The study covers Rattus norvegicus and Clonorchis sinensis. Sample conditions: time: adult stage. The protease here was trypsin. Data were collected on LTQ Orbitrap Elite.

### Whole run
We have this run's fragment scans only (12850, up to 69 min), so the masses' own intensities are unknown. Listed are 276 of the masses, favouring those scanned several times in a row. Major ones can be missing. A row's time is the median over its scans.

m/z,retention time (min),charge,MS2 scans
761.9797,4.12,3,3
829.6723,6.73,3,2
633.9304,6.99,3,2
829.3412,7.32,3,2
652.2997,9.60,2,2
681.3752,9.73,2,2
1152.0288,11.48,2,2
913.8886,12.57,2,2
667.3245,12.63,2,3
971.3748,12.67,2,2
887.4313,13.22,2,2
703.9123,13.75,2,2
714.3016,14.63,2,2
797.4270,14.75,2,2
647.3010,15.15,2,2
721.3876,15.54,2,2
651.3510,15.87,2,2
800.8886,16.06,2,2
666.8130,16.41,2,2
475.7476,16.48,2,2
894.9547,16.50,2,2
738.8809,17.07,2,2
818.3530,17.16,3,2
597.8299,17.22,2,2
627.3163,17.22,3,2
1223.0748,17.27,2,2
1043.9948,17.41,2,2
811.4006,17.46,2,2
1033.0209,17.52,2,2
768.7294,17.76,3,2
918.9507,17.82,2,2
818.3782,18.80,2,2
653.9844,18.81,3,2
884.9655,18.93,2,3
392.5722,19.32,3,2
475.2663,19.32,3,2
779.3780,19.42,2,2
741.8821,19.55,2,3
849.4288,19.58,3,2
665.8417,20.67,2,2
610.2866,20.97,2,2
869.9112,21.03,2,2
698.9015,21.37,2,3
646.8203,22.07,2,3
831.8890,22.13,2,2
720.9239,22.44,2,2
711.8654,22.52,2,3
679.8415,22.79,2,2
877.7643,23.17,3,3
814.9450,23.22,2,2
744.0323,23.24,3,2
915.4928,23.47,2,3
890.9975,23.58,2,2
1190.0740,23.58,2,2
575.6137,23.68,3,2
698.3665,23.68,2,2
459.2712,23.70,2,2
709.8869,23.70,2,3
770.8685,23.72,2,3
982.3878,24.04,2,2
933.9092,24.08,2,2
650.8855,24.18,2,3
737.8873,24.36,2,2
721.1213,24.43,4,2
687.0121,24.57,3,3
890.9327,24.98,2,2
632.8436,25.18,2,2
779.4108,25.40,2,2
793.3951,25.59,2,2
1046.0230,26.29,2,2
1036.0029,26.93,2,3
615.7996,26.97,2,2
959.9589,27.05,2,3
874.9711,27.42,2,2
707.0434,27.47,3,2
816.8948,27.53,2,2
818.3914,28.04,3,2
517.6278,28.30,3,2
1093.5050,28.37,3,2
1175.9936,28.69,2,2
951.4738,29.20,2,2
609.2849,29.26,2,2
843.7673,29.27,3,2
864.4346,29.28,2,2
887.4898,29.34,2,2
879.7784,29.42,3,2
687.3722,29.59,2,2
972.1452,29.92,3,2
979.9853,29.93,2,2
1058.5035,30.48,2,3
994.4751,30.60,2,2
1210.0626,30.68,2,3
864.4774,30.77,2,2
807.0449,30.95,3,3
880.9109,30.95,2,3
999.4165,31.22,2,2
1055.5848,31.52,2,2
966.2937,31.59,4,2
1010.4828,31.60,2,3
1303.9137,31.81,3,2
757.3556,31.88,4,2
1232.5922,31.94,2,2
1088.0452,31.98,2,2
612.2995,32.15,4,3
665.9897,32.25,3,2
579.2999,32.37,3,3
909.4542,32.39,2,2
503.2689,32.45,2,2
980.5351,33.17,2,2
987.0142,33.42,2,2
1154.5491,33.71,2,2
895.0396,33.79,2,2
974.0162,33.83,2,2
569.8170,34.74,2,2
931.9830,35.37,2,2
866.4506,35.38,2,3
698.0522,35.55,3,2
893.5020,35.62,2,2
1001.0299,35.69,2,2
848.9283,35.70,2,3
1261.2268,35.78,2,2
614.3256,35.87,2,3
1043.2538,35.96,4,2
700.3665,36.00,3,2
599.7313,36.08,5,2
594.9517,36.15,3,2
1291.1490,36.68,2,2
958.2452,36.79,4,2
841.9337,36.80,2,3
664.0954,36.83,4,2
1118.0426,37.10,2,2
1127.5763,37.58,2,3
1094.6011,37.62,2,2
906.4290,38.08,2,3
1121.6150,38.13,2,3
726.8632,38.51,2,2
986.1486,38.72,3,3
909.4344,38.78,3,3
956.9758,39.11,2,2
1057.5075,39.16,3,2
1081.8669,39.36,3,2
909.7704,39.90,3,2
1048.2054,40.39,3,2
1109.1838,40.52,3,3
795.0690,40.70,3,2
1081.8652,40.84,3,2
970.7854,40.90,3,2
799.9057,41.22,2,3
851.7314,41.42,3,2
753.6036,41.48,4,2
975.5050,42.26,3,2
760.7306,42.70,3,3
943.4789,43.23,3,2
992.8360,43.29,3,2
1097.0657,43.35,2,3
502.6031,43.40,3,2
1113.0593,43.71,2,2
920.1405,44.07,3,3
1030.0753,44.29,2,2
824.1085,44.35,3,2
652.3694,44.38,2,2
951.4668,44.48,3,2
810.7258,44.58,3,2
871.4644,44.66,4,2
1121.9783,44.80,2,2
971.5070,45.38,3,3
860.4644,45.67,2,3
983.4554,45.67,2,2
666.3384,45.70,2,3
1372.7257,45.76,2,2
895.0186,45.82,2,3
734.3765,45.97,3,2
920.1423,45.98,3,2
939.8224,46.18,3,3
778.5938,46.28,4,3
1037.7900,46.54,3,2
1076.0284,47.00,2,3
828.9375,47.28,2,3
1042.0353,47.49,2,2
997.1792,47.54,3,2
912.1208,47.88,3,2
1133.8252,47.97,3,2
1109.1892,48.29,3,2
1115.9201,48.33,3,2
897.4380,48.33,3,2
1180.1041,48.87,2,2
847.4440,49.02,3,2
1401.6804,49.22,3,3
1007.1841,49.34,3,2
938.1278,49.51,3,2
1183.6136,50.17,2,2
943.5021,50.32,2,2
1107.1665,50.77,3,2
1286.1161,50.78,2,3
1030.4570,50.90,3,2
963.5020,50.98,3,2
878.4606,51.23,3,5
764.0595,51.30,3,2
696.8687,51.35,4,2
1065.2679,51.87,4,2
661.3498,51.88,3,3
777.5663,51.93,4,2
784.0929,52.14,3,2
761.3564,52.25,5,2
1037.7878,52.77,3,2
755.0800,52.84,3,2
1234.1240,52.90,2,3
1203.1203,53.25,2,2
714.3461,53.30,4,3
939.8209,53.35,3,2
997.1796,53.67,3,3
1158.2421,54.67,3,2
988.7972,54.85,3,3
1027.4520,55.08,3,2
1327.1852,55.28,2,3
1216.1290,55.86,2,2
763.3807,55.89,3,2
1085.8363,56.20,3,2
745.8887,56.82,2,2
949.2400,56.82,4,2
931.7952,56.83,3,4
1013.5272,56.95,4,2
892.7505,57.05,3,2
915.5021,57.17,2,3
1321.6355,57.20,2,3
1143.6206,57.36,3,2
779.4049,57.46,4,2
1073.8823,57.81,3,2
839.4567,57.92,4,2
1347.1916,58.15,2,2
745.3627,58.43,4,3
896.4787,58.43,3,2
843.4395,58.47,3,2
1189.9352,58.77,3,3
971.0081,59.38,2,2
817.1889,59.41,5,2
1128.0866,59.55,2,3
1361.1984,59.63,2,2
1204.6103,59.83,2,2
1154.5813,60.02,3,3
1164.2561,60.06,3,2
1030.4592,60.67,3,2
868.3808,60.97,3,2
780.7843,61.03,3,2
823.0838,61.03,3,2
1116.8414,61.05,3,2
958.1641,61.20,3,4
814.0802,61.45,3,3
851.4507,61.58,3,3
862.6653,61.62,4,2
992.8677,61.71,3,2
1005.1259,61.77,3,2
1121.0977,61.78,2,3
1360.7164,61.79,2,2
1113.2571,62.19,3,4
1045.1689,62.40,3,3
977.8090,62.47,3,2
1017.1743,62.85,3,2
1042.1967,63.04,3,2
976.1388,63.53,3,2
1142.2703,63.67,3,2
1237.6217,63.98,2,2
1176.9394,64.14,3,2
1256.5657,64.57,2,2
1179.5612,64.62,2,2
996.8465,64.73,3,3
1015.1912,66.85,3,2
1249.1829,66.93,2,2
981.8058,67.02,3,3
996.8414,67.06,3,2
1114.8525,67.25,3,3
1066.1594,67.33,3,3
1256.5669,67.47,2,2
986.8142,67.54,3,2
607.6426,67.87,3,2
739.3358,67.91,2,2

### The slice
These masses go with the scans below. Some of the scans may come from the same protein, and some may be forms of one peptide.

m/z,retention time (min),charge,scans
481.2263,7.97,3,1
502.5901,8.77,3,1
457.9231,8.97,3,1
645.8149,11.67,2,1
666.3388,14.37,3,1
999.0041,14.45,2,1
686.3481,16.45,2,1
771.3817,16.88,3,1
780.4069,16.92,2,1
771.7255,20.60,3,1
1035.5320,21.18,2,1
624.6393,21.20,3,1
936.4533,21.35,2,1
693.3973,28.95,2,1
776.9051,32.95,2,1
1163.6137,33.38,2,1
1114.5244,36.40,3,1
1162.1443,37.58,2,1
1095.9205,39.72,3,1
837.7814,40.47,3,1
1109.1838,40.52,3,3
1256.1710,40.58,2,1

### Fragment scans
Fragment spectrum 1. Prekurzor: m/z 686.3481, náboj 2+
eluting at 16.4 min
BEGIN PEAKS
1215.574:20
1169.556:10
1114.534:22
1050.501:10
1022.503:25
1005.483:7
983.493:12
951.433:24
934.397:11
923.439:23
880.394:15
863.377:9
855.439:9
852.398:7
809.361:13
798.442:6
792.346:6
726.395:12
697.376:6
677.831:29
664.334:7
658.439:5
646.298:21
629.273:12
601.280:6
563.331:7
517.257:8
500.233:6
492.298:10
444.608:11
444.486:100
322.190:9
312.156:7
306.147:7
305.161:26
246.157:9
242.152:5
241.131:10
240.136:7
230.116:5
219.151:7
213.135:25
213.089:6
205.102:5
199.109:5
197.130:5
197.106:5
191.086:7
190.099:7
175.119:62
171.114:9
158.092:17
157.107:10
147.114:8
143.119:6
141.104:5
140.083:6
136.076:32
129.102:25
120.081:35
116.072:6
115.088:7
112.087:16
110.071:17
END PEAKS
Top hit: RTMQEYAAVFR - 0.99
Source protein: Succinate dehydrogenase flavoprotein subunit 1 SDH1 (CSKR_112810, A0A8T1MTS0)
Fragment annotation: y1 = 175.12 | immonium F = 120.08 | immonium Y = 136.08 | p-NH3^2 = 677.83 | y2-NH3 = 305.16 | a9 = 1022.50 | b8 = 951.43 | a8 = 923.44 | y9 = 1114.53 | b5 = 646.30 | y10 = 1215.57 | y1-NH3 = 158.09 | immonium R-NH3 = 112.09 | b7 = 880.39 | b6 = 809.36 | y6 = 726.40 | y8 = 983.49 | b5-NH3 = 629.27 | b8-NH3 = 934.40 | y1-H2O = 157.11 | y4 = 492.30 | b2-NH3 = 241.13 | b9 = 1050.50 | y7 = 855.44 | y2 = 322.19 | internal AV = 171.11 | b7-NH3 = 863.38 | b4 = 517.26 | a7 = 852.40 | y5 = 563.33 | internal YAA = 306.15 | b4-NH3 = 500.23 | b6-NH3 = 792.35 | internal AV-CO = 143.12

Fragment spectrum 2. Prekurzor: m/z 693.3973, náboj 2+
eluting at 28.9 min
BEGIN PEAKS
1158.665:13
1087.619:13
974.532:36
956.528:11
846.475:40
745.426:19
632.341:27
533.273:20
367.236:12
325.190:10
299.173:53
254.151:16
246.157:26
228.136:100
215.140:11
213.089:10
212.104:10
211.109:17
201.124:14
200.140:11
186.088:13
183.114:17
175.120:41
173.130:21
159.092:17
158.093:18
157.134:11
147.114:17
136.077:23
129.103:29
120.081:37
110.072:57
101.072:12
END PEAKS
Top hit: LNALQTIVSAEAR - 0.99
Source protein: Succinate dehydrogenase flavoprotein subunit 1 SDH1 (CSKR_112810, A0A8T1MTS0)
Fragment annotation: b2 = 228.14 | b3 = 299.17 | y1 = 175.12 | y8 = 846.48 | y9 = 974.53 | y6 = 632.34 | y2 = 246.16 | y5 = 533.27 | y7 = 745.43 | y1-NH3 = 158.09 | b2-NH3 = 211.11 | y10 = 1087.62 | y11 = 1158.67 | internal NA = 186.09 | immonium Q = 101.07 | a2 = 200.14 | internal TI = 215.14 | y9-H2O = 956.53

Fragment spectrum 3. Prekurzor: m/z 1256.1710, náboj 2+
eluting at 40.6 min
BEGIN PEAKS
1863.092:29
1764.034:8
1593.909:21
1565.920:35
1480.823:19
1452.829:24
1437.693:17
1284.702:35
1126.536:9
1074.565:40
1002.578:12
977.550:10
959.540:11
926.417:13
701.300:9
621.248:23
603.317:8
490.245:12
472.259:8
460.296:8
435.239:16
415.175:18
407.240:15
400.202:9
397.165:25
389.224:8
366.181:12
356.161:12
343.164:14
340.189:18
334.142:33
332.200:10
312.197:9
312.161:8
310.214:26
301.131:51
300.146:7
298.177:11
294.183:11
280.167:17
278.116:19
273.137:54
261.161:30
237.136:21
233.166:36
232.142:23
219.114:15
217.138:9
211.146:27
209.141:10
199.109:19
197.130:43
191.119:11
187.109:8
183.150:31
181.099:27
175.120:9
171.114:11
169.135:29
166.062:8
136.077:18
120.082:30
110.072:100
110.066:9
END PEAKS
Top hit: IFAGVDVTRDPIPVLPTVHYNMG - 0.90
Source protein: Succinate dehydrogenase flavoprotein subunit 1 SDH1 (CSKR_112810, A0A8T1MTS0)
Fragment annotation: immonium H = 110.07 | b10 = 1074.57 | a2 = 233.17 | a15 = 1565.92 | b12 = 1284.70 | b2 = 261.16 | immonium F = 120.08 | internal IPV = 310.21 | a14 = 1452.83 | y5 = 621.25 | b15 = 1593.91 | b14 = 1480.82 | immonium Y = 136.08 | internal HYN = 415.18 | internal PTV-H2O = 280.17 | internal PTVH = 435.24 | internal AGVD = 343.16 | internal PTV = 298.18 | b9 = 959.54 | b3 = 332.20 | internal VHY = 400.20 | b6 = 603.32 | b4 = 389.22

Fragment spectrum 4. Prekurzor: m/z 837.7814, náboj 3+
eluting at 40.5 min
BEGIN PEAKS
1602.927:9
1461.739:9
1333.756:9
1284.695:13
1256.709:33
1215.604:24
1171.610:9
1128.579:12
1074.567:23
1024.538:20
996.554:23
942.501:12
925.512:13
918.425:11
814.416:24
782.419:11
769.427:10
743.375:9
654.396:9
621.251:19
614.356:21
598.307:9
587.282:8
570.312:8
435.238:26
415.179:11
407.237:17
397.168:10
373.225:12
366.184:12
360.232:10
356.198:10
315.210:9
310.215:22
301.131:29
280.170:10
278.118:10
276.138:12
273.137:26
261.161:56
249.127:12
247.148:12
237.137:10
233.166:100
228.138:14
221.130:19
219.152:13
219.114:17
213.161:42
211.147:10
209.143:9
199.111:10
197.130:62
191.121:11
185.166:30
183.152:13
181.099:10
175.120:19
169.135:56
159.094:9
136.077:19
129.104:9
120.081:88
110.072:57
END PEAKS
Same neutral mass as scan 3, in a different charge state and at about the same time. Shared peaks include scan 3's b2, b10, b12 and y5.
Top hit: IFAGVDVTRDPIPVLPTVHYNMG - 0.75
Source protein: Succinate dehydrogenase flavoprotein subunit 1 SDH1 (CSKR_112810, A0A8T1MTS0), if the peptide is right
Fragment annotation: a2 = 233.17 | immonium F = 120.08 | immonium H = 110.07 | b2 = 261.16 | a12 = 1256.71 | internal PTVH = 435.24 | b10 = 1074.57 | internal IPV = 310.22 | y5 = 621.25 | immonium Y = 136.08 | internal AGV = 228.14 | b12 = 1284.70 | internal FAG = 276.14 | b9-NH3 = 942.50 | y8 = 918.43 | b11 = 1171.61

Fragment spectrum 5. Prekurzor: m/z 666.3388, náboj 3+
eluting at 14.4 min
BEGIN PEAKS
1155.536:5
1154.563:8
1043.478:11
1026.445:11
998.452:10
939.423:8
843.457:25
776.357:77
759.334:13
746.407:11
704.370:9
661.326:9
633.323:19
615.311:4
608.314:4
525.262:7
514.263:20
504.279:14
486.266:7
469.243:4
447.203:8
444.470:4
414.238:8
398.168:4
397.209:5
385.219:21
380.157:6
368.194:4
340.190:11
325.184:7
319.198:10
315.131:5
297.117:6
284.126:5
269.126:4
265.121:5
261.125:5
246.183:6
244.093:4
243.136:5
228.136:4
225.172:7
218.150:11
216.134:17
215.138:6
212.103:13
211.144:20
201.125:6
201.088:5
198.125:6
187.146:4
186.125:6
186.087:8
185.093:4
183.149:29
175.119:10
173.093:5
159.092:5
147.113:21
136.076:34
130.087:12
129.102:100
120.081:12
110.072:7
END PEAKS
Top hit: RIDEFDYSKPLEGQTAK - 0.99
Source protein: Succinate dehydrogenase flavoprotein subunit 1 SDH1 (CSKR_112810, A0A8T1MTS0)
Fragment annotation: y1-H2O = 129.10 | b6 = 776.36 | immonium Y = 136.08 | internal PL-CO = 183.15 | y8 = 843.46 | b3 = 385.22 | y1 = 147.11 | b4 = 514.26 | internal PL = 211.14 | y6 = 633.32 | internal SK = 216.13 | y5 = 504.28 | b6-NH3 = 759.33 | immonium F = 120.08 | y1-NH3 = 130.09 | b8 = 1026.45 | y2 = 218.15 | y7 = 746.41 | a8 = 998.45 | y3 = 319.20 | b5 = 661.33 | b7 = 939.42 | internal GQ = 186.09 | y5-H2O = 486.27 | internal EGQ-H2O = 297.12 | internal LE-CO = 215.14 | y2-NH3 = 201.13 | internal SK-H2O = 198.13 | internal EGQ = 315.13 | internal PLEG = 397.21 | internal TA = 173.09 | internal LE = 243.14 | b3-NH3 = 368.19 | y6-H2O = 615.31

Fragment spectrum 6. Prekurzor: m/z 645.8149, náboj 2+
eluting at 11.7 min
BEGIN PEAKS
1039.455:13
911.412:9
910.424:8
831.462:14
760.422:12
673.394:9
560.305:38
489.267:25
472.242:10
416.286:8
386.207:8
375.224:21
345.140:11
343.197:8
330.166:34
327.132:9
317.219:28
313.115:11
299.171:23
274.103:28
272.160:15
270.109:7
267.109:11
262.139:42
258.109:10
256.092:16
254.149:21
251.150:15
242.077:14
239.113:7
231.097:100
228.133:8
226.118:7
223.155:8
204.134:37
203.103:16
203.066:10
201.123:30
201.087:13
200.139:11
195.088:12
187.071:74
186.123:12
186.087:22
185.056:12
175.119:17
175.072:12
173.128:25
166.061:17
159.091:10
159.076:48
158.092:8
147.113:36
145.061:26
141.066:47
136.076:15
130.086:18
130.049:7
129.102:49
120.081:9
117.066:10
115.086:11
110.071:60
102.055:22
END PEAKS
Top hit: ADSGEASIANLDK - 0.99
Source protein: Succinate dehydrogenase flavoprotein subunit 1 SDH1 (CSKR_112810, A0A8T1MTS0)
Fragment annotation: b2 = 187.07 | y1-H2O = 129.10 | a2 = 159.08 | y2 = 262.14 | y5 = 560.31 | y1 = 147.11 | b3 = 274.10 | y4 = 489.27 | internal IAN = 299.17 | immonium E = 102.06 | y3 = 375.22 | internal ASI-H2O = 254.15 | y1-NH3 = 130.09 | b3-H2O = 256.09 | internal ASI = 272.16 | y8 = 831.46 | y7 = 760.42 | internal SGEA = 345.14 | b4-H2O = 313.12 | y4-NH3 = 472.24 | internal GEA = 258.11 | y6 = 673.39 | internal ASIA = 343.20

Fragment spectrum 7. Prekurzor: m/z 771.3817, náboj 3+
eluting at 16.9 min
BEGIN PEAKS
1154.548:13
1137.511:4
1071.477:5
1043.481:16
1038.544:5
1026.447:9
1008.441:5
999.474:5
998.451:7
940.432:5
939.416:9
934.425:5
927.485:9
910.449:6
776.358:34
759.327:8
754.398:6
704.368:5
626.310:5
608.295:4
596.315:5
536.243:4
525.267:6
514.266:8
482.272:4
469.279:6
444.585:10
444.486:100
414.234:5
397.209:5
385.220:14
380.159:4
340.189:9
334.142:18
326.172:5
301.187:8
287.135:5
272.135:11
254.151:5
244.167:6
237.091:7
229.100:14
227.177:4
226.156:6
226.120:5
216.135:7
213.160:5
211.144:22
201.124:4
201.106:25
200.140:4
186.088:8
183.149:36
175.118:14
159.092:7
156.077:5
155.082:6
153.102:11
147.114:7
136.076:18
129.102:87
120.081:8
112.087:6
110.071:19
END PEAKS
Compared with scan 5, this peptide measures about 315.13 Da heavier. The peaks in common include scan 5's b3, b4, b6, b7 and b8.
Top hit: RIDEFDYSKPLEGQTAKPMS - 0.90
Source protein: Succinate dehydrogenase flavoprotein subunit 1 SDH1 (CSKR_112810, A0A8T1MTS0)
Fragment annotation: b6 = 776.36 | immonium Y = 136.08 | y3 = 334.14 | b3 = 385.22 | b9 = 1154.55 | b8 = 1026.45 | b7 = 939.42 | internal PLE = 340.19 | b6-NH3 = 759.33 | internal TAK = 301.19 | immonium F = 120.08 | b4 = 514.27 | y2 = 237.09 | internal PLEGQ = 525.27 | immonium R-NH3 = 112.09 | b18^2 = 1038.54 | b10^2 = 626.31 | internal PLEG = 397.21 | b8-H2O = 1008.44 | internal GQT = 287.14 | b9-NH3 = 1137.51

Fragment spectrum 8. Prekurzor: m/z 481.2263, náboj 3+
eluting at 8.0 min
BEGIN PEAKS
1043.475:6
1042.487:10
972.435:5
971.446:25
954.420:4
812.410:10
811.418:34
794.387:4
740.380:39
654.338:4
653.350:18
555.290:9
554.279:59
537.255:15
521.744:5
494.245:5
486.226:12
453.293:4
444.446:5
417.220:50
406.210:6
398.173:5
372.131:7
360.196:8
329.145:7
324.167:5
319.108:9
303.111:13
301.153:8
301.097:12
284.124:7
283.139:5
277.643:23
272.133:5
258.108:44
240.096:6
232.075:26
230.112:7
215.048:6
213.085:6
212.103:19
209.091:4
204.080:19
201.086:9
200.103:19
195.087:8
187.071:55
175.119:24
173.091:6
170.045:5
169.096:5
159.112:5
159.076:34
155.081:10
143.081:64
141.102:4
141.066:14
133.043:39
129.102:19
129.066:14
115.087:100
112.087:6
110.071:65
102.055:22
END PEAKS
Top hit: AAGEAAC(+57.02)ASVHGANR - 0.99
Source protein: Succinate dehydrogenase flavoprotein subunit 1 SDH1 (CSKR_112810, A0A8T1MTS0)
Fragment annotation: a2 = 115.09 | immonium H = 110.07 | b2 = 143.08 | y5 = 554.28 | internal GE = 187.07 | y4 = 417.22 | internal AGE = 258.11 | immonium C(cam) = 133.04 | y7 = 740.38 | y8 = 811.42 | internal AS = 159.08 | internal AC(+57.02) = 232.08 | y9 = 971.45 | y1 = 175.12 | y5^2 = 277.64 | immonium E = 102.06 | internal AC(+57.02)-CO = 204.08 | b3 = 200.10 | y6 = 653.35 | y5-NH3 = 537.26 | internal AG = 129.07 | internal AS-H2O = 141.07 | internal AAC(+57.02) = 303.11 | internal C(+57.02)AS-H2O = 301.10 | y9^2 = 486.23 | y10 = 1042.49 | internal C(+57.02)AS = 319.11 | internal EA = 201.09 | y3 = 360.20 | internal HG = 195.09 | b4 = 329.15 | y8^2 = 406.21 | internal AGE-H2O = 240.10 | internal EA-CO = 173.09 | immonium R-NH3 = 112.09 | y2-NH3 = 272.13 | y10^2 = 521.74 | internal SVH = 324.17 | y8-NH3 = 794.39 | y9-NH3 = 954.42

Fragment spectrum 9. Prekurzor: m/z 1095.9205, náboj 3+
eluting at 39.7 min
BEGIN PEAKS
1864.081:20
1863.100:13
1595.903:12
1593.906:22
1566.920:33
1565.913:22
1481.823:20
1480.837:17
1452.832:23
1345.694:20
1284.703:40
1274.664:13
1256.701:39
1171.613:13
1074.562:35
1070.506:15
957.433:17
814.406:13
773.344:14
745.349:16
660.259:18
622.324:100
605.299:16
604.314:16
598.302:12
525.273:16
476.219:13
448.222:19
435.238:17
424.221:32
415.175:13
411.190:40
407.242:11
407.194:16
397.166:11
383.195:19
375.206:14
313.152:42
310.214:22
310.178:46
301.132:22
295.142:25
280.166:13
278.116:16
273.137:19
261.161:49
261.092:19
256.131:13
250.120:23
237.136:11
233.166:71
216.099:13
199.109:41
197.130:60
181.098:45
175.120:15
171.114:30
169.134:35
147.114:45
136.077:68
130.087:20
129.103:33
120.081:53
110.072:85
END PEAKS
Top hit: IFAGVDVTRDPIPVLPTVHYNMGGIPTNYK picked at isotope +1 - 0.75; alternatively IFAGVDVTRDPIPVLPTVHYN(+0.98)MGGIPTNYK - 0.15
Source protein: Succinate dehydrogenase flavoprotein subunit 1 SDH1 (CSKR_112810, A0A8T1MTS0)
Fragment annotation, taking the likeliest candidate: y5 = 622.32 | immonium H = 110.07 | a2 = 233.17 | immonium Y = 136.08 | internal PV = 197.13 | immonium F = 120.08 | b2 = 261.16 | y2 = 310.18 | y1 = 147.11 | internal PT-H2O = 181.10 | internal PTN = 313.15 | internal PT = 199.11 | b12 = 1284.70 | a12 = 1256.70 | b10 = 1074.56 | internal PV-CO = 169.13 | a15 M+1 = 1566.92 | y1-H2O = 129.10 | y3 = 424.22 | internal GI = 171.11 | internal PTN-H2O = 295.14 | a14 = 1452.83 | internal YN-CO = 250.12 | internal HY = 301.13 | a15 = 1565.91 | internal IPV = 310.21 | b15 = 1593.91 | y1-NH3 = 130.09 | internal HY-CO = 273.14 | b14 = 1480.84 | internal PTVH = 435.24 | internal YN = 278.12 | y5-NH3 = 605.30 | y5-H2O = 604.31 | y4 = 525.27 | y3-NH3 = 407.19 | internal FAGV = 375.21 | internal PTNY = 476.22 | internal TN = 216.10 | internal HYN = 415.18 | b11 = 1171.61 | internal PTVHY = 598.30 | internal VH = 237.14

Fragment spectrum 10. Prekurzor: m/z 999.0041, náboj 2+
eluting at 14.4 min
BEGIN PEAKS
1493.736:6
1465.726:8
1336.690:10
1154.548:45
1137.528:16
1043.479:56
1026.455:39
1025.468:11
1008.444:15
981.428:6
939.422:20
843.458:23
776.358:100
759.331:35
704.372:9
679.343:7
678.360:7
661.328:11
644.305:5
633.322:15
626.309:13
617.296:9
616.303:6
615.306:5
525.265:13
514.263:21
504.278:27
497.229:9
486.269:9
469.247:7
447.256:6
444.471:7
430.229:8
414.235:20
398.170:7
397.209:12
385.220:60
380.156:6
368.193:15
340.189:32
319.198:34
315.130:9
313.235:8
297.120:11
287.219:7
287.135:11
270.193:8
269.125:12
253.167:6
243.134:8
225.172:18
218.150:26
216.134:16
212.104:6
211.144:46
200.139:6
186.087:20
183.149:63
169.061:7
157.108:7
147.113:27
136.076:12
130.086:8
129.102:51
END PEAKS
The same neutral mass as scan 5, at another charge and at about the same time. Shared peaks include that scan's b7, b8, y1, y2, y3, y5, y6 and y8.
Top hit: RIDEFDYSKPLEGQTAK - 0.99
Source protein: Succinate dehydrogenase flavoprotein subunit 1 SDH1 (CSKR_112810, A0A8T1MTS0)
Fragment annotation: b6 = 776.36 | internal PL-CO = 183.15 | b3 = 385.22 | y1-H2O = 129.10 | internal PL = 211.14 | b9 = 1154.55 | b8 = 1026.46 | b6-NH3 = 759.33 | y3 = 319.20 | internal PLE = 340.19 | y1 = 147.11 | y5 = 504.28 | y2 = 218.15 | y8 = 843.46 | b4 = 514.26 | b7 = 939.42 | internal GQ = 186.09 | b9-NH3 = 1137.53 | internal SK = 216.13 | y6 = 633.32 | b8-H2O = 1008.44 | b3-NH3 = 368.19 | b10^2 = 626.31 | internal PLEGQ = 525.27 | internal PLEG = 397.21 | internal GQT-H2O = 269.13 | immonium Y = 136.08 | b5 = 661.33 | internal EGQ-H2O = 297.12 | internal GQT = 287.14 | b10-H2O^2 = 617.30 | internal EGQ = 315.13 | y5-H2O = 486.27 | y1-NH3 = 130.09 | y4-NH3 = 430.23 | y13-H2O = 1465.73 | internal LE = 243.13 | b2 = 270.19 | y4 = 447.26 | b12 = 1493.74 | b2-NH3 = 253.17 | y2-H2O = 200.14 | y6-H2O = 615.31 | b5-NH3 = 644.31

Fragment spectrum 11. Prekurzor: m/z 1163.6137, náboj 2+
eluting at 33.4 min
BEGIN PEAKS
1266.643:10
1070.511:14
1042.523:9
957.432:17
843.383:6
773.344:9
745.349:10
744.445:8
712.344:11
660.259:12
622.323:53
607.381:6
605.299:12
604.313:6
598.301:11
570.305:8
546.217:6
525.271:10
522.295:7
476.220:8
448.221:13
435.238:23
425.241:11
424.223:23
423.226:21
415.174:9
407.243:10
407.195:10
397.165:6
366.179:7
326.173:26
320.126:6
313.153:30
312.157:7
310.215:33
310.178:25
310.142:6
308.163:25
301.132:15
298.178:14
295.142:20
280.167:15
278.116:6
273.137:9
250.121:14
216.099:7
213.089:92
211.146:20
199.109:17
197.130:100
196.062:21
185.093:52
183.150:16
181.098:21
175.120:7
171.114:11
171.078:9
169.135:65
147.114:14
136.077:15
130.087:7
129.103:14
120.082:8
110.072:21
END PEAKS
Top hit: DPIPVLPTVHYNMGGIPTNYK - 0.90
Source protein: Succinate dehydrogenase flavoprotein subunit 1 SDH1 (CSKR_112810, A0A8T1MTS0)
Fragment annotation: b2 = 213.09 | y5 = 622.32 | a2 = 185.09 | internal IPV = 310.22 | internal PTN = 313.15 | b3 = 326.17 | b3-H2O = 308.16 | y2 = 310.18 | y3 = 424.22 | internal PTVH = 435.24 | b4 = 423.23 | immonium H = 110.07 | internal PTN-H2O = 295.14 | immonium Y = 136.08 | y1 = 147.11 | y1-H2O = 129.10 | a3 = 298.18 | y5-NH3 = 605.30 | internal PTVHY = 598.30 | internal PTVHYN = 712.34 | y3-NH3 = 407.20 | y4 = 525.27 | internal HYN = 415.17 | internal PTNY = 476.22 | b5 = 522.30 | y1-NH3 = 130.09 | y5-H2O = 604.31 | internal HYNM = 546.22

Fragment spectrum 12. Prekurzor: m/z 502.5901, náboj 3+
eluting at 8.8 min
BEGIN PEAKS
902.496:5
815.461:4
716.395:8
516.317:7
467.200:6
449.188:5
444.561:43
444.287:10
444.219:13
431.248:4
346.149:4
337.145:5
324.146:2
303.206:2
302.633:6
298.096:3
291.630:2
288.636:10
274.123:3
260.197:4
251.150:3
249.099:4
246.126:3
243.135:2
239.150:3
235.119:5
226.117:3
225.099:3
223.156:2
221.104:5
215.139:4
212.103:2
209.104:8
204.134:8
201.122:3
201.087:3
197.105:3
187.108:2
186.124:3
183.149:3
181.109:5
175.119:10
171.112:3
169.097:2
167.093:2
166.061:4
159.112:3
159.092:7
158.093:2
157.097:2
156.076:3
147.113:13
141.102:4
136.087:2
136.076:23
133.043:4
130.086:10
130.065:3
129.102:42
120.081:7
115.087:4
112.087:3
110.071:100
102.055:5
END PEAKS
Top hit: HANGSHSVAEVRLE - 0.80
Source protein: Succinate dehydrogenase flavoprotein subunit 1 SDH1 (CSKR_112810, A0A8T1MTS0), if the peptide is right
Fragment annotation: immonium H = 110.07 | y6 = 716.40 | b2 = 209.10 | y4 = 516.32 | b6^2 = 302.63 | b5 = 467.20 | a2 = 181.11 | y8 = 902.50 | immonium E = 102.06 | b5-H2O = 449.19 | b7-H2O^2 = 337.15 | y7 = 815.46 | b7^2 = 346.15 | immonium R-NH3 = 112.09 | b5-H2O^2 = 225.10 | y2-H2O = 243.14

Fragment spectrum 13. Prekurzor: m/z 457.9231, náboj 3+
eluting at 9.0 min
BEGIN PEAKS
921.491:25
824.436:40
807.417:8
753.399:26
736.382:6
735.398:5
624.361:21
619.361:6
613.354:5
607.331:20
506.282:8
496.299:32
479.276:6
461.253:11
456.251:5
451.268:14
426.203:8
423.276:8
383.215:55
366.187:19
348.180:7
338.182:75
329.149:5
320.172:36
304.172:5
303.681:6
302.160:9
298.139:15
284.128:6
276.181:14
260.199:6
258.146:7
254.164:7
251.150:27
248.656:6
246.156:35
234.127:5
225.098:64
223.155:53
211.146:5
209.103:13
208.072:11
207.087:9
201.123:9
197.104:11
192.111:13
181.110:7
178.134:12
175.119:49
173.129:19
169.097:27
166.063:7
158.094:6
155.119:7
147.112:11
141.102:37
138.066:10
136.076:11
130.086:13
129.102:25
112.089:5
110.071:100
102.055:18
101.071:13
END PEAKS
Top hit: LSHLPAEQLHAR - 0.99
Source protein: Succinate dehydrogenase flavoprotein subunit 1 SDH1 (CSKR_112810, A0A8T1MTS0)
Fragment annotation: immonium H = 110.07 | b3 = 338.18 | internal SH = 225.10 | y3 = 383.22 | internal HL-CO = 223.16 | y1 = 175.12 | y7 = 824.44 | internal PA-CO = 141.10 | b3-H2O = 320.17 | y2 = 246.16 | y4 = 496.30 | internal HL = 251.15 | internal PA = 169.10 | y6 = 753.40 | y8 = 921.49 | y5 = 624.36 | y5-NH3 = 607.33 | a2 = 173.13 | y3-NH3 = 366.19 | immonium E = 102.06 | internal PAE = 298.14 | b4 = 451.27 | y3^2 = 192.11 | immonium Q = 101.07 | internal HA = 209.10 | internal SH-CO = 197.10 | y8^2 = 461.25 | internal SH-H2O = 207.09 | b2 = 201.12 | y7-NH3 = 807.42 | internal HA-CO = 181.11 | y4-NH3 = 479.28 | y1-NH3 = 158.09 | b6 = 619.36 | y4^2 = 248.66 | y5-NH3^2 = 304.17

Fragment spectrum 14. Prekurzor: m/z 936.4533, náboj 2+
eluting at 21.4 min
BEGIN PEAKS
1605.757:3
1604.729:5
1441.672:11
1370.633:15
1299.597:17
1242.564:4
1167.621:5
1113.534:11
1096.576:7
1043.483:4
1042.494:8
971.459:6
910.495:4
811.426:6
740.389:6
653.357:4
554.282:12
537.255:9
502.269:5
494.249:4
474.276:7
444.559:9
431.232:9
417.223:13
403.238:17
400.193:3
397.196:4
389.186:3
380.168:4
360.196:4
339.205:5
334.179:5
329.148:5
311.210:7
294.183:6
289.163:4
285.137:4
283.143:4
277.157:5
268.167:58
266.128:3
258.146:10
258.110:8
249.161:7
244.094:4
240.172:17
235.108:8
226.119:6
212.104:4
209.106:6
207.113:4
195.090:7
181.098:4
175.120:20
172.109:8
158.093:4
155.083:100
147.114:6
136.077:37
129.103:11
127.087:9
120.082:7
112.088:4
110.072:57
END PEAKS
Relative to scan 8, the neutral mass is about 430.23 Da heavier. The peaks in common include scan 8's y3, y4, y5, y6, y7, y8, y9 and y10.
Top hit: PGLYAAGEAAC(+57.02)ASVHGANR - 0.99
Source protein: Succinate dehydrogenase flavoprotein subunit 1 SDH1 (CSKR_112810, A0A8T1MTS0)
Fragment annotation: b2 = 155.08 | b3 = 268.17 | immonium H = 110.07 | immonium Y = 136.08 | y1 = 175.12 | a3 = 240.17 | y13 = 1299.60 | a4 = 403.24 | y14 = 1370.63 | y4 = 417.22 | y5 = 554.28 | y11 = 1113.53 | y15 = 1441.67 | internal ASV = 258.15 | a2 = 127.09 | b4 = 431.23 | y5-NH3 = 537.26 | y10 = 1042.49 | internal YA = 235.11 | internal AGE = 258.11 | a5 = 474.28 | internal LY-CO = 249.16 | internal HG = 195.09 | y7 = 740.39 | y9 = 971.46 | y8 = 811.43 | internal GLY = 334.18 | b5 = 502.27 | internal AAGE = 329.15 | y16 = 1604.73 | internal LY = 277.16 | internal YA-CO = 207.11 | y3 = 360.20 | b11-H2O = 1043.48 | y2 = 289.16 | y1-NH3 = 158.09 | internal HGAN = 380.17 | immonium R-NH3 = 112.09 | y12 = 1242.56 | y6 = 653.36 | y4-NH3 = 400.19 | internal HGA = 266.13

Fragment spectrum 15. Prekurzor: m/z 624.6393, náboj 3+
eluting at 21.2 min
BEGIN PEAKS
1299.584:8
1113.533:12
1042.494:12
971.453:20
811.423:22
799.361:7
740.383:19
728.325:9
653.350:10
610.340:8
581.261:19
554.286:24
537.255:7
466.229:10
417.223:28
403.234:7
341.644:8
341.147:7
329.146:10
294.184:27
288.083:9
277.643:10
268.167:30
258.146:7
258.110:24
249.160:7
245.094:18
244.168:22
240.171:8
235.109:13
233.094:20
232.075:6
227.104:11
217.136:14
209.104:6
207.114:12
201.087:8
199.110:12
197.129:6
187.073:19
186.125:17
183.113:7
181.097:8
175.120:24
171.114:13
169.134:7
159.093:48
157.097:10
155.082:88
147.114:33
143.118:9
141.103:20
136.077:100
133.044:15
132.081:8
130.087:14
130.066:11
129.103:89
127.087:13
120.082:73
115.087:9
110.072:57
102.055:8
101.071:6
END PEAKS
The same neutral mass as scan 14, at another charge and at about the same time. Recurring here: scan 14's y5, y6, y7, y8, y9, y10, y11 and y13.
Top hit: PGLYAAGEAAC(+57.02)ASVHGANR - 0.99
Source protein: Succinate dehydrogenase flavoprotein subunit 1 SDH1 (CSKR_112810, A0A8T1MTS0)
Fragment annotation: immonium Y = 136.08 | b2 = 155.08 | immonium H = 110.07 | b3 = 268.17 | y4 = 417.22 | y5 = 554.29 | internal AGE = 258.11 | y1 = 175.12 | y8 = 811.42 | y9 = 971.45 | internal GE = 187.07 | y7 = 740.38 | immonium C(cam) = 133.04 | internal YA = 235.11 | a2 = 127.09 | internal GL = 171.11 | internal YA-CO = 207.11 | y11 = 1113.53 | y10 = 1042.49 | y6 = 653.35 | internal AAGE = 329.15 | y5^2 = 277.64 | internal GL-CO = 143.12 | a3 = 240.17 | y13 = 1299.58 | immonium E = 102.06 | internal EA = 201.09 | internal ASV = 258.15 | y5-NH3 = 537.26 | internal AC(+57.02) = 232.08

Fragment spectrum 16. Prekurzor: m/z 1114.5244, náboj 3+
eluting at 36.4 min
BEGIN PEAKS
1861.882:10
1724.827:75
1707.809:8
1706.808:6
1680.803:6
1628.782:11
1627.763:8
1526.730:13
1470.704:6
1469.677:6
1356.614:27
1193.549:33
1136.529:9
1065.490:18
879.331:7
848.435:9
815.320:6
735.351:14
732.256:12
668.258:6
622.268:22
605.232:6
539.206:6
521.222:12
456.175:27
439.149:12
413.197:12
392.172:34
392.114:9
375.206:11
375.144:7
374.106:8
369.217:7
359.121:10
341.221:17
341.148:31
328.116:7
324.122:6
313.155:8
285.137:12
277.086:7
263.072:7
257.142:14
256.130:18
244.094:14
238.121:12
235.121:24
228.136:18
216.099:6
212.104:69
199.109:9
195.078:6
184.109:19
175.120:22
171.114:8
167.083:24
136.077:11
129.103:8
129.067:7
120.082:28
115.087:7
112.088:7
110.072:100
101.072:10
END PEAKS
Top hit: AGVPNEDM(+15.99)EFVQFHPTGIYGAGC(+57.02)LITEGC(+57.02)R - 0.98
Source protein: Succinate dehydrogenase flavoprotein subunit 1 SDH1 (CSKR_112810, A0A8T1MTS0)
Fragment annotation: immonium H = 110.07 | y16 = 1724.83 | internal PN = 212.10 | y3 = 392.17 | y11 = 1193.55 | internal PNE = 341.15 | immonium F = 120.08 | y12 = 1356.61 | internal PNED = 456.18 | internal HP = 235.12 | y1 = 175.12 | y5 = 622.27 | internal PN-CO = 184.11 | b3 = 228.14 | y9 = 1065.49 | internal PTG = 256.13 | internal FH-CO = 257.14 | y6 = 735.35 | internal NE = 244.09 | y14 = 1526.73 | internal QFH = 413.20 | internal FH = 285.14 | internal PTG-H2O = 238.12 | internal PNEDM(+15.99)E = 732.26 | y4 = 521.22 | immonium Y = 136.08 | internal FVQ = 375.21 | a2 = 101.07 | internal NED = 359.12 | y17 = 1861.88 | y7 = 848.44 | internal PT = 199.11 | y10 = 1136.53 | internal EDM(+15.99) = 392.11 | y15 = 1627.76 | y16-NH3 = 1707.81 | internal EDM(+15.99)-H2O = 374.11 | internal GI = 171.11 | internal PTGI = 369.22 | immonium R-NH3 = 112.09 | internal DM(+15.99) = 263.07 | internal M(+15.99)E = 277.09 | b2 = 129.07 | y3-NH3 = 375.14 | y5-NH3 = 605.23 | y16-H2O = 1706.81 | internal NE-CO = 216.10

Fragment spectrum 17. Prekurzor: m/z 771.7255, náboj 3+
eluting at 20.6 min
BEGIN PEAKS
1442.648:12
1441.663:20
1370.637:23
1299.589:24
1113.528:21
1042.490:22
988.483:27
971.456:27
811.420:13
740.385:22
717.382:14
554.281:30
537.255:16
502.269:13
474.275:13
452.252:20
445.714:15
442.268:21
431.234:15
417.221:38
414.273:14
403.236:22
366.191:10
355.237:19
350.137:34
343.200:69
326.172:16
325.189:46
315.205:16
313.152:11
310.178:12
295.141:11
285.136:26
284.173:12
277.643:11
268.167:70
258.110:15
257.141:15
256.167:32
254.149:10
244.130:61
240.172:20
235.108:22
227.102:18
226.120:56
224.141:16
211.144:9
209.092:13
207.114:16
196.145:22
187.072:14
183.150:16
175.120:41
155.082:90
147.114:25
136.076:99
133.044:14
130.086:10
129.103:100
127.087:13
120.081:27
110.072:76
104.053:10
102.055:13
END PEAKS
Compared with scan 15, the neutral mass is about 441.26 Da heavier. The peaks in common include that scan's y5, y5^2, y7, y8, y9, y10, y11 and y13.
Top hit: DKVVPGLYAAGEAAC(+57.02)ASVHGANR - 0.99
Source protein: Succinate dehydrogenase flavoprotein subunit 1 SDH1 (CSKR_112810, A0A8T1MTS0)
Fragment annotation: immonium Y = 136.08 | internal PG = 155.08 | immonium H = 110.07 | internal PGL = 268.17 | b3 = 343.20 | b2 = 244.13 | b2-H2O = 226.12 | b3-H2O = 325.19 | y1 = 175.12 | y4 = 417.22 | y5 = 554.28 | y9 = 971.46 | y13 = 1299.59 | y14 = 1370.64 | internal YA = 235.11 | y7 = 740.39 | y10 = 1042.49 | b4 = 442.27 | y11 = 1113.53 | y15 = 1441.66 | b2-NH3 = 227.10 | y5-NH3 = 537.26 | a3 = 315.21 | b3-NH3 = 326.17 | internal YA-CO = 207.11 | internal PGLY = 431.23 | internal AGE = 258.11 | a4 = 414.27 | internal GE = 187.07 | immonium C(cam) = 133.04 | internal PGLYA = 502.27 | internal PG-CO = 127.09 | y8 = 811.42 | immonium E = 102.06 | y5^2 = 277.64 | internal VPG = 254.15

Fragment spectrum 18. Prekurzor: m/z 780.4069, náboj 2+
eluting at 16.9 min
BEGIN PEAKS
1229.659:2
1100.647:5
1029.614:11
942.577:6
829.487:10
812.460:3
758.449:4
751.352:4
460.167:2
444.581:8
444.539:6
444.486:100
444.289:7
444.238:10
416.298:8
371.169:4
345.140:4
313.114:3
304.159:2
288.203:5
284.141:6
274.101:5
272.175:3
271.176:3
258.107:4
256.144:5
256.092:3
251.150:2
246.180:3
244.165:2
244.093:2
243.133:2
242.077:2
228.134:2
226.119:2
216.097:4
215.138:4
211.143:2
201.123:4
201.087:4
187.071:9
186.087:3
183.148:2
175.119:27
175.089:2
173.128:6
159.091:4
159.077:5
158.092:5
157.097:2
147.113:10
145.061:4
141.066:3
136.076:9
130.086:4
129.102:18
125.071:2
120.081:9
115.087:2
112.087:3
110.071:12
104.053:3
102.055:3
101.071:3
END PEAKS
Compared with scan 6, the neutral mass is about 269.18 Da heavier. The peaks in common include that scan's b2 and b3. Shifted by that mass: that scan's y1 to 416.30 (y3 here), y4 to 758.45 (y6 here), y5 to 829.49 (y7 here), y6 to 942.58 (y8 here), y8 to 1100.65 (y10 here).
Top hit: ADSGEASIANLDKLR - 0.99
Source protein: Succinate dehydrogenase flavoprotein subunit 1 SDH1 (CSKR_112810, A0A8T1MTS0)
Fragment annotation: y1 = 175.12 | y7 = 829.49 | b2 = 187.07 | y3 = 416.30 | y8 = 942.58 | y1-NH3 = 158.09 | a2 = 159.08 | y10 = 1100.65 | y2 = 288.20 | b3 = 274.10 | internal GEA = 258.11 | internal SGEA = 345.14 | y6 = 758.45 | b4-H2O = 313.11 | b3-H2O = 256.09 | immonium E = 102.06 | y2-NH3 = 271.18 | immonium R-NH3 = 112.09 | y7-NH3 = 812.46 | b5 = 460.17

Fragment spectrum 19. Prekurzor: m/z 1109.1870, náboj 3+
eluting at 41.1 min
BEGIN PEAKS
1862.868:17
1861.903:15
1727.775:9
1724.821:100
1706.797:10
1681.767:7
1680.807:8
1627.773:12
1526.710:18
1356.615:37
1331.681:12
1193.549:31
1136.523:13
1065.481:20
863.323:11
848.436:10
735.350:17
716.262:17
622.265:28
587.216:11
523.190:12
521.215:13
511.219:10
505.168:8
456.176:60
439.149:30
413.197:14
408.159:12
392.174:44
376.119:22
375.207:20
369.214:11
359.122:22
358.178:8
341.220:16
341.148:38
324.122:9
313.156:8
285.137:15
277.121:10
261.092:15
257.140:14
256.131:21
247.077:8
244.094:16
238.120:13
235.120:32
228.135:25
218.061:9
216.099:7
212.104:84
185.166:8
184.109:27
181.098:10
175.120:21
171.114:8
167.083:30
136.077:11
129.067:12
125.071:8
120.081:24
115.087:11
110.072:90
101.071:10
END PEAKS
Against scan 16, this peptide measures about 16.01 Da lighter. The peaks in common include that scan's y7, y9, y10, y11, y12, y14, y15 and y16.
Top hit: AGVPNEDMEFVQFHPTGIYGAGC(+57.02)LITEGC(+57.02)R - 0.99
Source protein: Succinate dehydrogenase flavoprotein subunit 1 SDH1 (CSKR_112810, A0A8T1MTS0)
Fragment annotation: y16 = 1724.82 | immonium H = 110.07 | internal PN = 212.10 | internal PNED = 456.18 | y3 = 392.17 | internal PNE = 341.15 | y12 = 1356.62 | internal HP = 235.12 | y11 = 1193.55 | y5 = 622.27 | internal PN-CO = 184.11 | b3 = 228.14 | immonium F = 120.08 | internal NED = 359.12 | internal EDM = 376.12 | y1 = 175.12 | internal PTG = 256.13 | internal FVQ = 375.21 | y9 = 1065.48 | y14 = 1526.71 | y6 = 735.35 | internal PNEDME = 716.26 | internal NE = 244.09 | internal FH = 285.14 | internal ME = 261.09 | internal FH-CO = 257.14 | internal QFH = 413.20 | y4 = 521.22 | internal PTG-H2O = 238.12 | y10 = 1136.52 | y15 = 1627.77 | b2 = 129.07 | internal DMEF = 523.19 | internal MEF = 408.16 | immonium Y = 136.08 | internal PNEDM = 587.22 | internal PTGI = 369.21 | internal EF = 277.12 | y7 = 848.44 | a2 = 101.07 | y16-H2O = 1706.80 | internal GC(+57.02) = 218.06 | internal GI = 171.11 | internal DM = 247.08 | internal NE-CO = 216.10

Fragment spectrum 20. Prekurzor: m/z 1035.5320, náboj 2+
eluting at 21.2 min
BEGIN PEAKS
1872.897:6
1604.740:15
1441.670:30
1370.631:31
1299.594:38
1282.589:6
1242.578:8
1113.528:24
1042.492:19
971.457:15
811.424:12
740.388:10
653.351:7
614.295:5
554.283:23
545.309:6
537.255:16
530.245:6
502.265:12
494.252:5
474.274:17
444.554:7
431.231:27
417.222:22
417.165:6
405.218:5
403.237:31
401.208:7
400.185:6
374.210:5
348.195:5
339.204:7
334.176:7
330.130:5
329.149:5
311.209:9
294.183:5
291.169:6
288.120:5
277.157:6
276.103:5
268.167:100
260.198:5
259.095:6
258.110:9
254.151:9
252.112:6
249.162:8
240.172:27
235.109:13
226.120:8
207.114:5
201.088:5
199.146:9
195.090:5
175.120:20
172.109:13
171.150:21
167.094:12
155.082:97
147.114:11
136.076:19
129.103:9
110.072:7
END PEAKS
Relative to scan 15, the neutral mass is about 198.15 Da heavier. Shared peaks include that scan's y5, y6, y7, y8, y9, y10, y11 and y13.
Top hit: VVPGLYAAGEAAC(+57.02)ASVHGANR - 0.99
Source protein: Succinate dehydrogenase flavoprotein subunit 1 SDH1 (CSKR_112810, A0A8T1MTS0)
Fragment annotation: internal PGL = 268.17 | y13 = 1299.59 | y14 = 1370.63 | y15 = 1441.67 | internal PGLY = 431.23 | y11 = 1113.53 | y5 = 554.28 | y4 = 417.22 | a2 = 171.15 | y1 = 175.12 | y10 = 1042.49 | immonium Y = 136.08 | y5-NH3 = 537.26 | y16 = 1604.74 | y9 = 971.46 | y8 = 811.42 | y7 = 740.39 | internal AGE = 258.11 | internal VPG = 254.15 | b2 = 199.15 | y12 = 1242.58 | internal GLY = 334.18 | y6 = 653.35 | immonium H = 110.07 | internal GLYA = 405.22 | internal AAGE = 329.15 | internal LYA = 348.20

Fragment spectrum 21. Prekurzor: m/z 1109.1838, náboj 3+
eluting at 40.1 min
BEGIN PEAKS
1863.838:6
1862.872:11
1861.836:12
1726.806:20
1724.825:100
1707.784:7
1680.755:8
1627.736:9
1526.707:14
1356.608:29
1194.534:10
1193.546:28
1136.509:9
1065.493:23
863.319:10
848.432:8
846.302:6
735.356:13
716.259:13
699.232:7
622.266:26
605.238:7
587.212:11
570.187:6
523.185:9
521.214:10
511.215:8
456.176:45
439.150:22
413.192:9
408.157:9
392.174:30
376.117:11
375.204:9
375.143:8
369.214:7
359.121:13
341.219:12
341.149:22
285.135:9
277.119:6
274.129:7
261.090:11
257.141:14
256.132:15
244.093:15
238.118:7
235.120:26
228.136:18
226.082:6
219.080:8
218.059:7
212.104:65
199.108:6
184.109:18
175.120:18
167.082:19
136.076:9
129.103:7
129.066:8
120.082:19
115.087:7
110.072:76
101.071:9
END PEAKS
Same precursor as scan 19. Recurring here: that scan's y6, y7, y9, y10, y11, y12, y14 and y16.
Top hit: AGVPNEDMEFVQFHPTGIYGAGC(+57.02)LITEGC(+57.02)R - 0.99
Source protein: Succinate dehydrogenase flavoprotein subunit 1 SDH1 (CSKR_112810, A0A8T1MTS0)
Fragment annotation: y16 = 1724.83 | immonium H = 110.07 | internal PN = 212.10 | internal PNED = 456.18 | y3 = 392.17 | y12 = 1356.61 | y11 = 1193.55 | internal HP = 235.12 | y5 = 622.27 | y9 = 1065.49 | internal PNE = 341.15 | immonium F = 120.08 | b3 = 228.14 | internal PN-CO = 184.11 | y1 = 175.12 | internal PTG = 256.13 | internal NE = 244.09 | y14 = 1526.71 | internal FH-CO = 257.14 | internal PNEDME = 716.26 | internal NED = 359.12 | y6 = 735.36 | y17 = 1861.84 | internal EDM = 376.12 | internal PNEDM = 587.21 | internal ME = 261.09 | y4 = 521.21 | internal FVQ = 375.20 | immonium Y = 136.08 | y15 = 1627.74 | y10 = 1136.51 | internal MEF = 408.16 | internal FH = 285.14 | internal QFH = 413.19 | internal DMEF = 523.19 | a2 = 101.07 | y7 = 848.43 | y3-NH3 = 375.14 | b15-H2O = 1680.76 | b2 = 129.07 | internal PTG-H2O = 238.12 | internal GC(+57.02) = 218.06 | y16-NH3 = 1707.78 | internal PTGI = 369.21 | y5-NH3 = 605.24 | internal PT = 199.11 | internal NE-H2O = 226.08 | internal EF = 277.12

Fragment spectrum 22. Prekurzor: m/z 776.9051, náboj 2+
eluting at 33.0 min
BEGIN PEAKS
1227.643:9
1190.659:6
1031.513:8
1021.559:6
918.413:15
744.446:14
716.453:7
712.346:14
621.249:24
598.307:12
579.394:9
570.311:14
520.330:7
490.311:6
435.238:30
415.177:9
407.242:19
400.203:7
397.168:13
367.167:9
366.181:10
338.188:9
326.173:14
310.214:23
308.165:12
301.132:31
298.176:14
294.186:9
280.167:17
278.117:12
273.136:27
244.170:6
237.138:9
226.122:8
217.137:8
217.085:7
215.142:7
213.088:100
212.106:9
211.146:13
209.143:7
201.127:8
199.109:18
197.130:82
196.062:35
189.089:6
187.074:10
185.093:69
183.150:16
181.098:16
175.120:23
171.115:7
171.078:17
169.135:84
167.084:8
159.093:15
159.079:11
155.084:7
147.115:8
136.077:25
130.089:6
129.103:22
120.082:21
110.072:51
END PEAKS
Top hit: DPIPVLPTVHYNMG - 0.65
Source protein: Succinate dehydrogenase flavoprotein subunit 1 SDH1 (CSKR_112810, A0A8T1MTS0), if the peptide is right
Fragment annotation: b2 = 213.09 | a2 = 185.09 | immonium H = 110.07 | internal PTVH = 435.24 | immonium Y = 136.08 | y5 = 621.25 | internal IPV = 310.21 | y8 = 918.41 | b3 = 326.17 | internal PTVHYN = 712.35 | a3 = 298.18 | internal PTVHY = 598.31 | b3-H2O = 308.17 | y11 = 1227.64 | internal HYN = 415.18 | y9 = 1031.51 | internal VHY = 400.20

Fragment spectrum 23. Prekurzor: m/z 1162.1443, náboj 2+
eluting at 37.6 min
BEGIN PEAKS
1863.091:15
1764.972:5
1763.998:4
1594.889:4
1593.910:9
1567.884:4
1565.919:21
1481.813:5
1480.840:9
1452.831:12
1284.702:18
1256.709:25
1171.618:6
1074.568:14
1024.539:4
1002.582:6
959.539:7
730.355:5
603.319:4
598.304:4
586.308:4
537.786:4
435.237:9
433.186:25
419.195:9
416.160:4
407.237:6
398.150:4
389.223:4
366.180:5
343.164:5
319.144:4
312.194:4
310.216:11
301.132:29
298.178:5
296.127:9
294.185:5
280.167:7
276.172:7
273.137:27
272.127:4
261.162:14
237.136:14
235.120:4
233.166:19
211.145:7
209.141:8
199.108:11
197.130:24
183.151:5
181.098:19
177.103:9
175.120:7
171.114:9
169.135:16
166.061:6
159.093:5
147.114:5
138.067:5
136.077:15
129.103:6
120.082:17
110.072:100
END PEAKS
Relative to scan 3, this peptide measures about 188.05 Da lighter. Recurring here: that scan's b2, b4, b6, b9, b10, b12, b14 and b15. Shifted by that mass: scan 3's y5 to 433.19 (y3 here).
Top hit: IFAGVDVTRDPIPVLPTVHYN - 0.99
Source protein: Succinate dehydrogenase flavoprotein subunit 1 SDH1 (CSKR_112810, A0A8T1MTS0)
Fragment annotation: immonium H = 110.07 | internal HY = 301.13 | internal HY-CO = 273.14 | y3 = 433.19 | a12 = 1256.71 | internal PV = 197.13 | a15 = 1565.92 | a2 = 233.17 | internal PT-H2O = 181.10 | b12 = 1284.70 | immonium F = 120.08 | internal PV-CO = 169.14 | immonium Y = 136.08 | b2 = 261.16 | b10 = 1074.57 | internal VH = 237.14 | a14 = 1452.83 | internal PT = 199.11 | internal IPV = 310.22 | y2 = 296.13 | b14 = 1480.84 | internal PT-CO = 171.11 | b15 = 1593.91 | internal PTVH = 435.24 | internal VH-CO = 209.14 | internal PTV-H2O = 280.17 | b9 = 959.54 | internal PI = 211.15 | b11 = 1171.62 | internal AGVD = 343.16 | internal PTV = 298.18 | internal PI-CO = 183.15 | y6 = 730.36 | internal LPT-H2O = 294.19 | y3-NH3 = 416.16 | internal LPT = 312.19 | internal PTVHY = 598.30 | b10^2 = 537.79 | b4 = 389.22 | b11^2 = 586.31 | b6 = 603.32 | internal GVD = 272.13

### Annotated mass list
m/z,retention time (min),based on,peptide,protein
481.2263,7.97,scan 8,AAGEAAC(+57.02)ASVHGANR,Succinate dehydrogenase flavoprotein subunit 1 SDH1 (A0A8T1MTS0)
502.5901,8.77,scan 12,HANGSHSVAEVRLE (uncertain),"Succinate dehydrogenase flavoprotein subunit 1 SDH1 (A0A8T1MTS0), if the peptide is right"
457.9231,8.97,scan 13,LSHLPAEQLHAR,Succinate dehydrogenase flavoprotein subunit 1 SDH1 (A0A8T1MTS0)
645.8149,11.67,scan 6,ADSGEASIANLDK,Succinate dehydrogenase flavoprotein subunit 1 SDH1 (A0A8T1MTS0)
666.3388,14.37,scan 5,RIDEFDYSKPLEGQTAK,Succinate dehydrogenase flavoprotein subunit 1 SDH1 (A0A8T1MTS0)
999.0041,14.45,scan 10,RIDEFDYSKPLEGQTAK,Succinate dehydrogenase flavoprotein subunit 1 SDH1 (A0A8T1MTS0)
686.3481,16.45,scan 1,RTMQEYAAVFR,Succinate dehydrogenase flavoprotein subunit 1 SDH1 (A0A8T1MTS0)
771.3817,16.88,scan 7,RIDEFDYSKPLEGQTAKPMS,Succinate dehydrogenase flavoprotein subunit 1 SDH1 (A0A8T1MTS0)
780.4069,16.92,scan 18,ADSGEASIANLDKLR,Succinate dehydrogenase flavoprotein subunit 1 SDH1 (A0A8T1MTS0)
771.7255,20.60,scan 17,DKVVPGLYAAGEAAC(+57.02)ASVHGANR,Succinate dehydrogenase flavoprotein subunit 1 SDH1 (A0A8T1MTS0)
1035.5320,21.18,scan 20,VVPGLYAAGEAAC(+57.02)ASVHGANR,Succinate dehydrogenase flavoprotein subunit 1 SDH1 (A0A8T1MTS0)
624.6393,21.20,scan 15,PGLYAAGEAAC(+57.02)ASVHGANR,Succinate dehydrogenase flavoprotein subunit 1 SDH1 (A0A8T1MTS0)
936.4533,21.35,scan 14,PGLYAAGEAAC(+57.02)ASVHGANR,Succinate dehydrogenase flavoprotein subunit 1 SDH1 (A0A8T1MTS0)
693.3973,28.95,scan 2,LNALQTIVSAEAR,Succinate dehydrogenase flavoprotein subunit 1 SDH1 (A0A8T1MTS0)
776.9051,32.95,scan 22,DPIPVLPTVHYNMG (uncertain),"Succinate dehydrogenase flavoprotein subunit 1 SDH1 (A0A8T1MTS0), if the peptide is right"
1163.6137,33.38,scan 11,DPIPVLPTVHYNMGGIPTNYK,Succinate dehydrogenase flavoprotein subunit 1 SDH1 (A0A8T1MTS0)
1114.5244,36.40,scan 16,AGVPNEDM(+15.99)EFVQFHPTGIYGAGC(+57.02)LITEGC(+57.02)R,Succinate dehydrogenase flavoprotein subunit 1 SDH1 (A0A8T1MTS0)
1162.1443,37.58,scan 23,IFAGVDVTRDPIPVLPTVHYN,Succinate dehydrogenase flavoprotein subunit 1 SDH1 (A0A8T1MTS0)
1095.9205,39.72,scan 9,IFAGVDVTRDPIPVLPTVHYNMGGIPTNYK picked at isotope +1 (uncertain),Succinate dehydrogenase flavoprotein subunit 1 SDH1 (A0A8T1MTS0)
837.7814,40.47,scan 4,IFAGVDVTRDPIPVLPTVHYNMG (uncertain),"Succinate dehydrogenase flavoprotein subunit 1 SDH1 (A0A8T1MTS0), if the peptide is right"
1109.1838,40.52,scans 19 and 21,AGVPNEDMEFVQFHPTGIYGAGC(+57.02)LITEGC(+57.02)R,Succinate dehydrogenase flavoprotein subunit 1 SDH1 (A0A8T1MTS0)
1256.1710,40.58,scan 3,IFAGVDVTRDPIPVLPTVHYNMG,Succinate dehydrogenase flavoprotein subunit 1 SDH1 (A0A8T1MTS0)

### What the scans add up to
- Scans 1, 2, 3, 5, 6, 7, 8, 9, 10, 11, 13, 14, 15, 16, 17, 18, 19, 20, 21 and 23: 16 peptides of Succinate dehydrogenase flavoprotein subunit 1 SDH1 (CSKR_112810, A0A8T1MTS0). These scans cover residues 267-296, 352-363, 373-402, 415-437, 472-486, 503-513, 560-572 and 587-606 of its 651 residues. Scans 4, 12 and 22 may belong here too.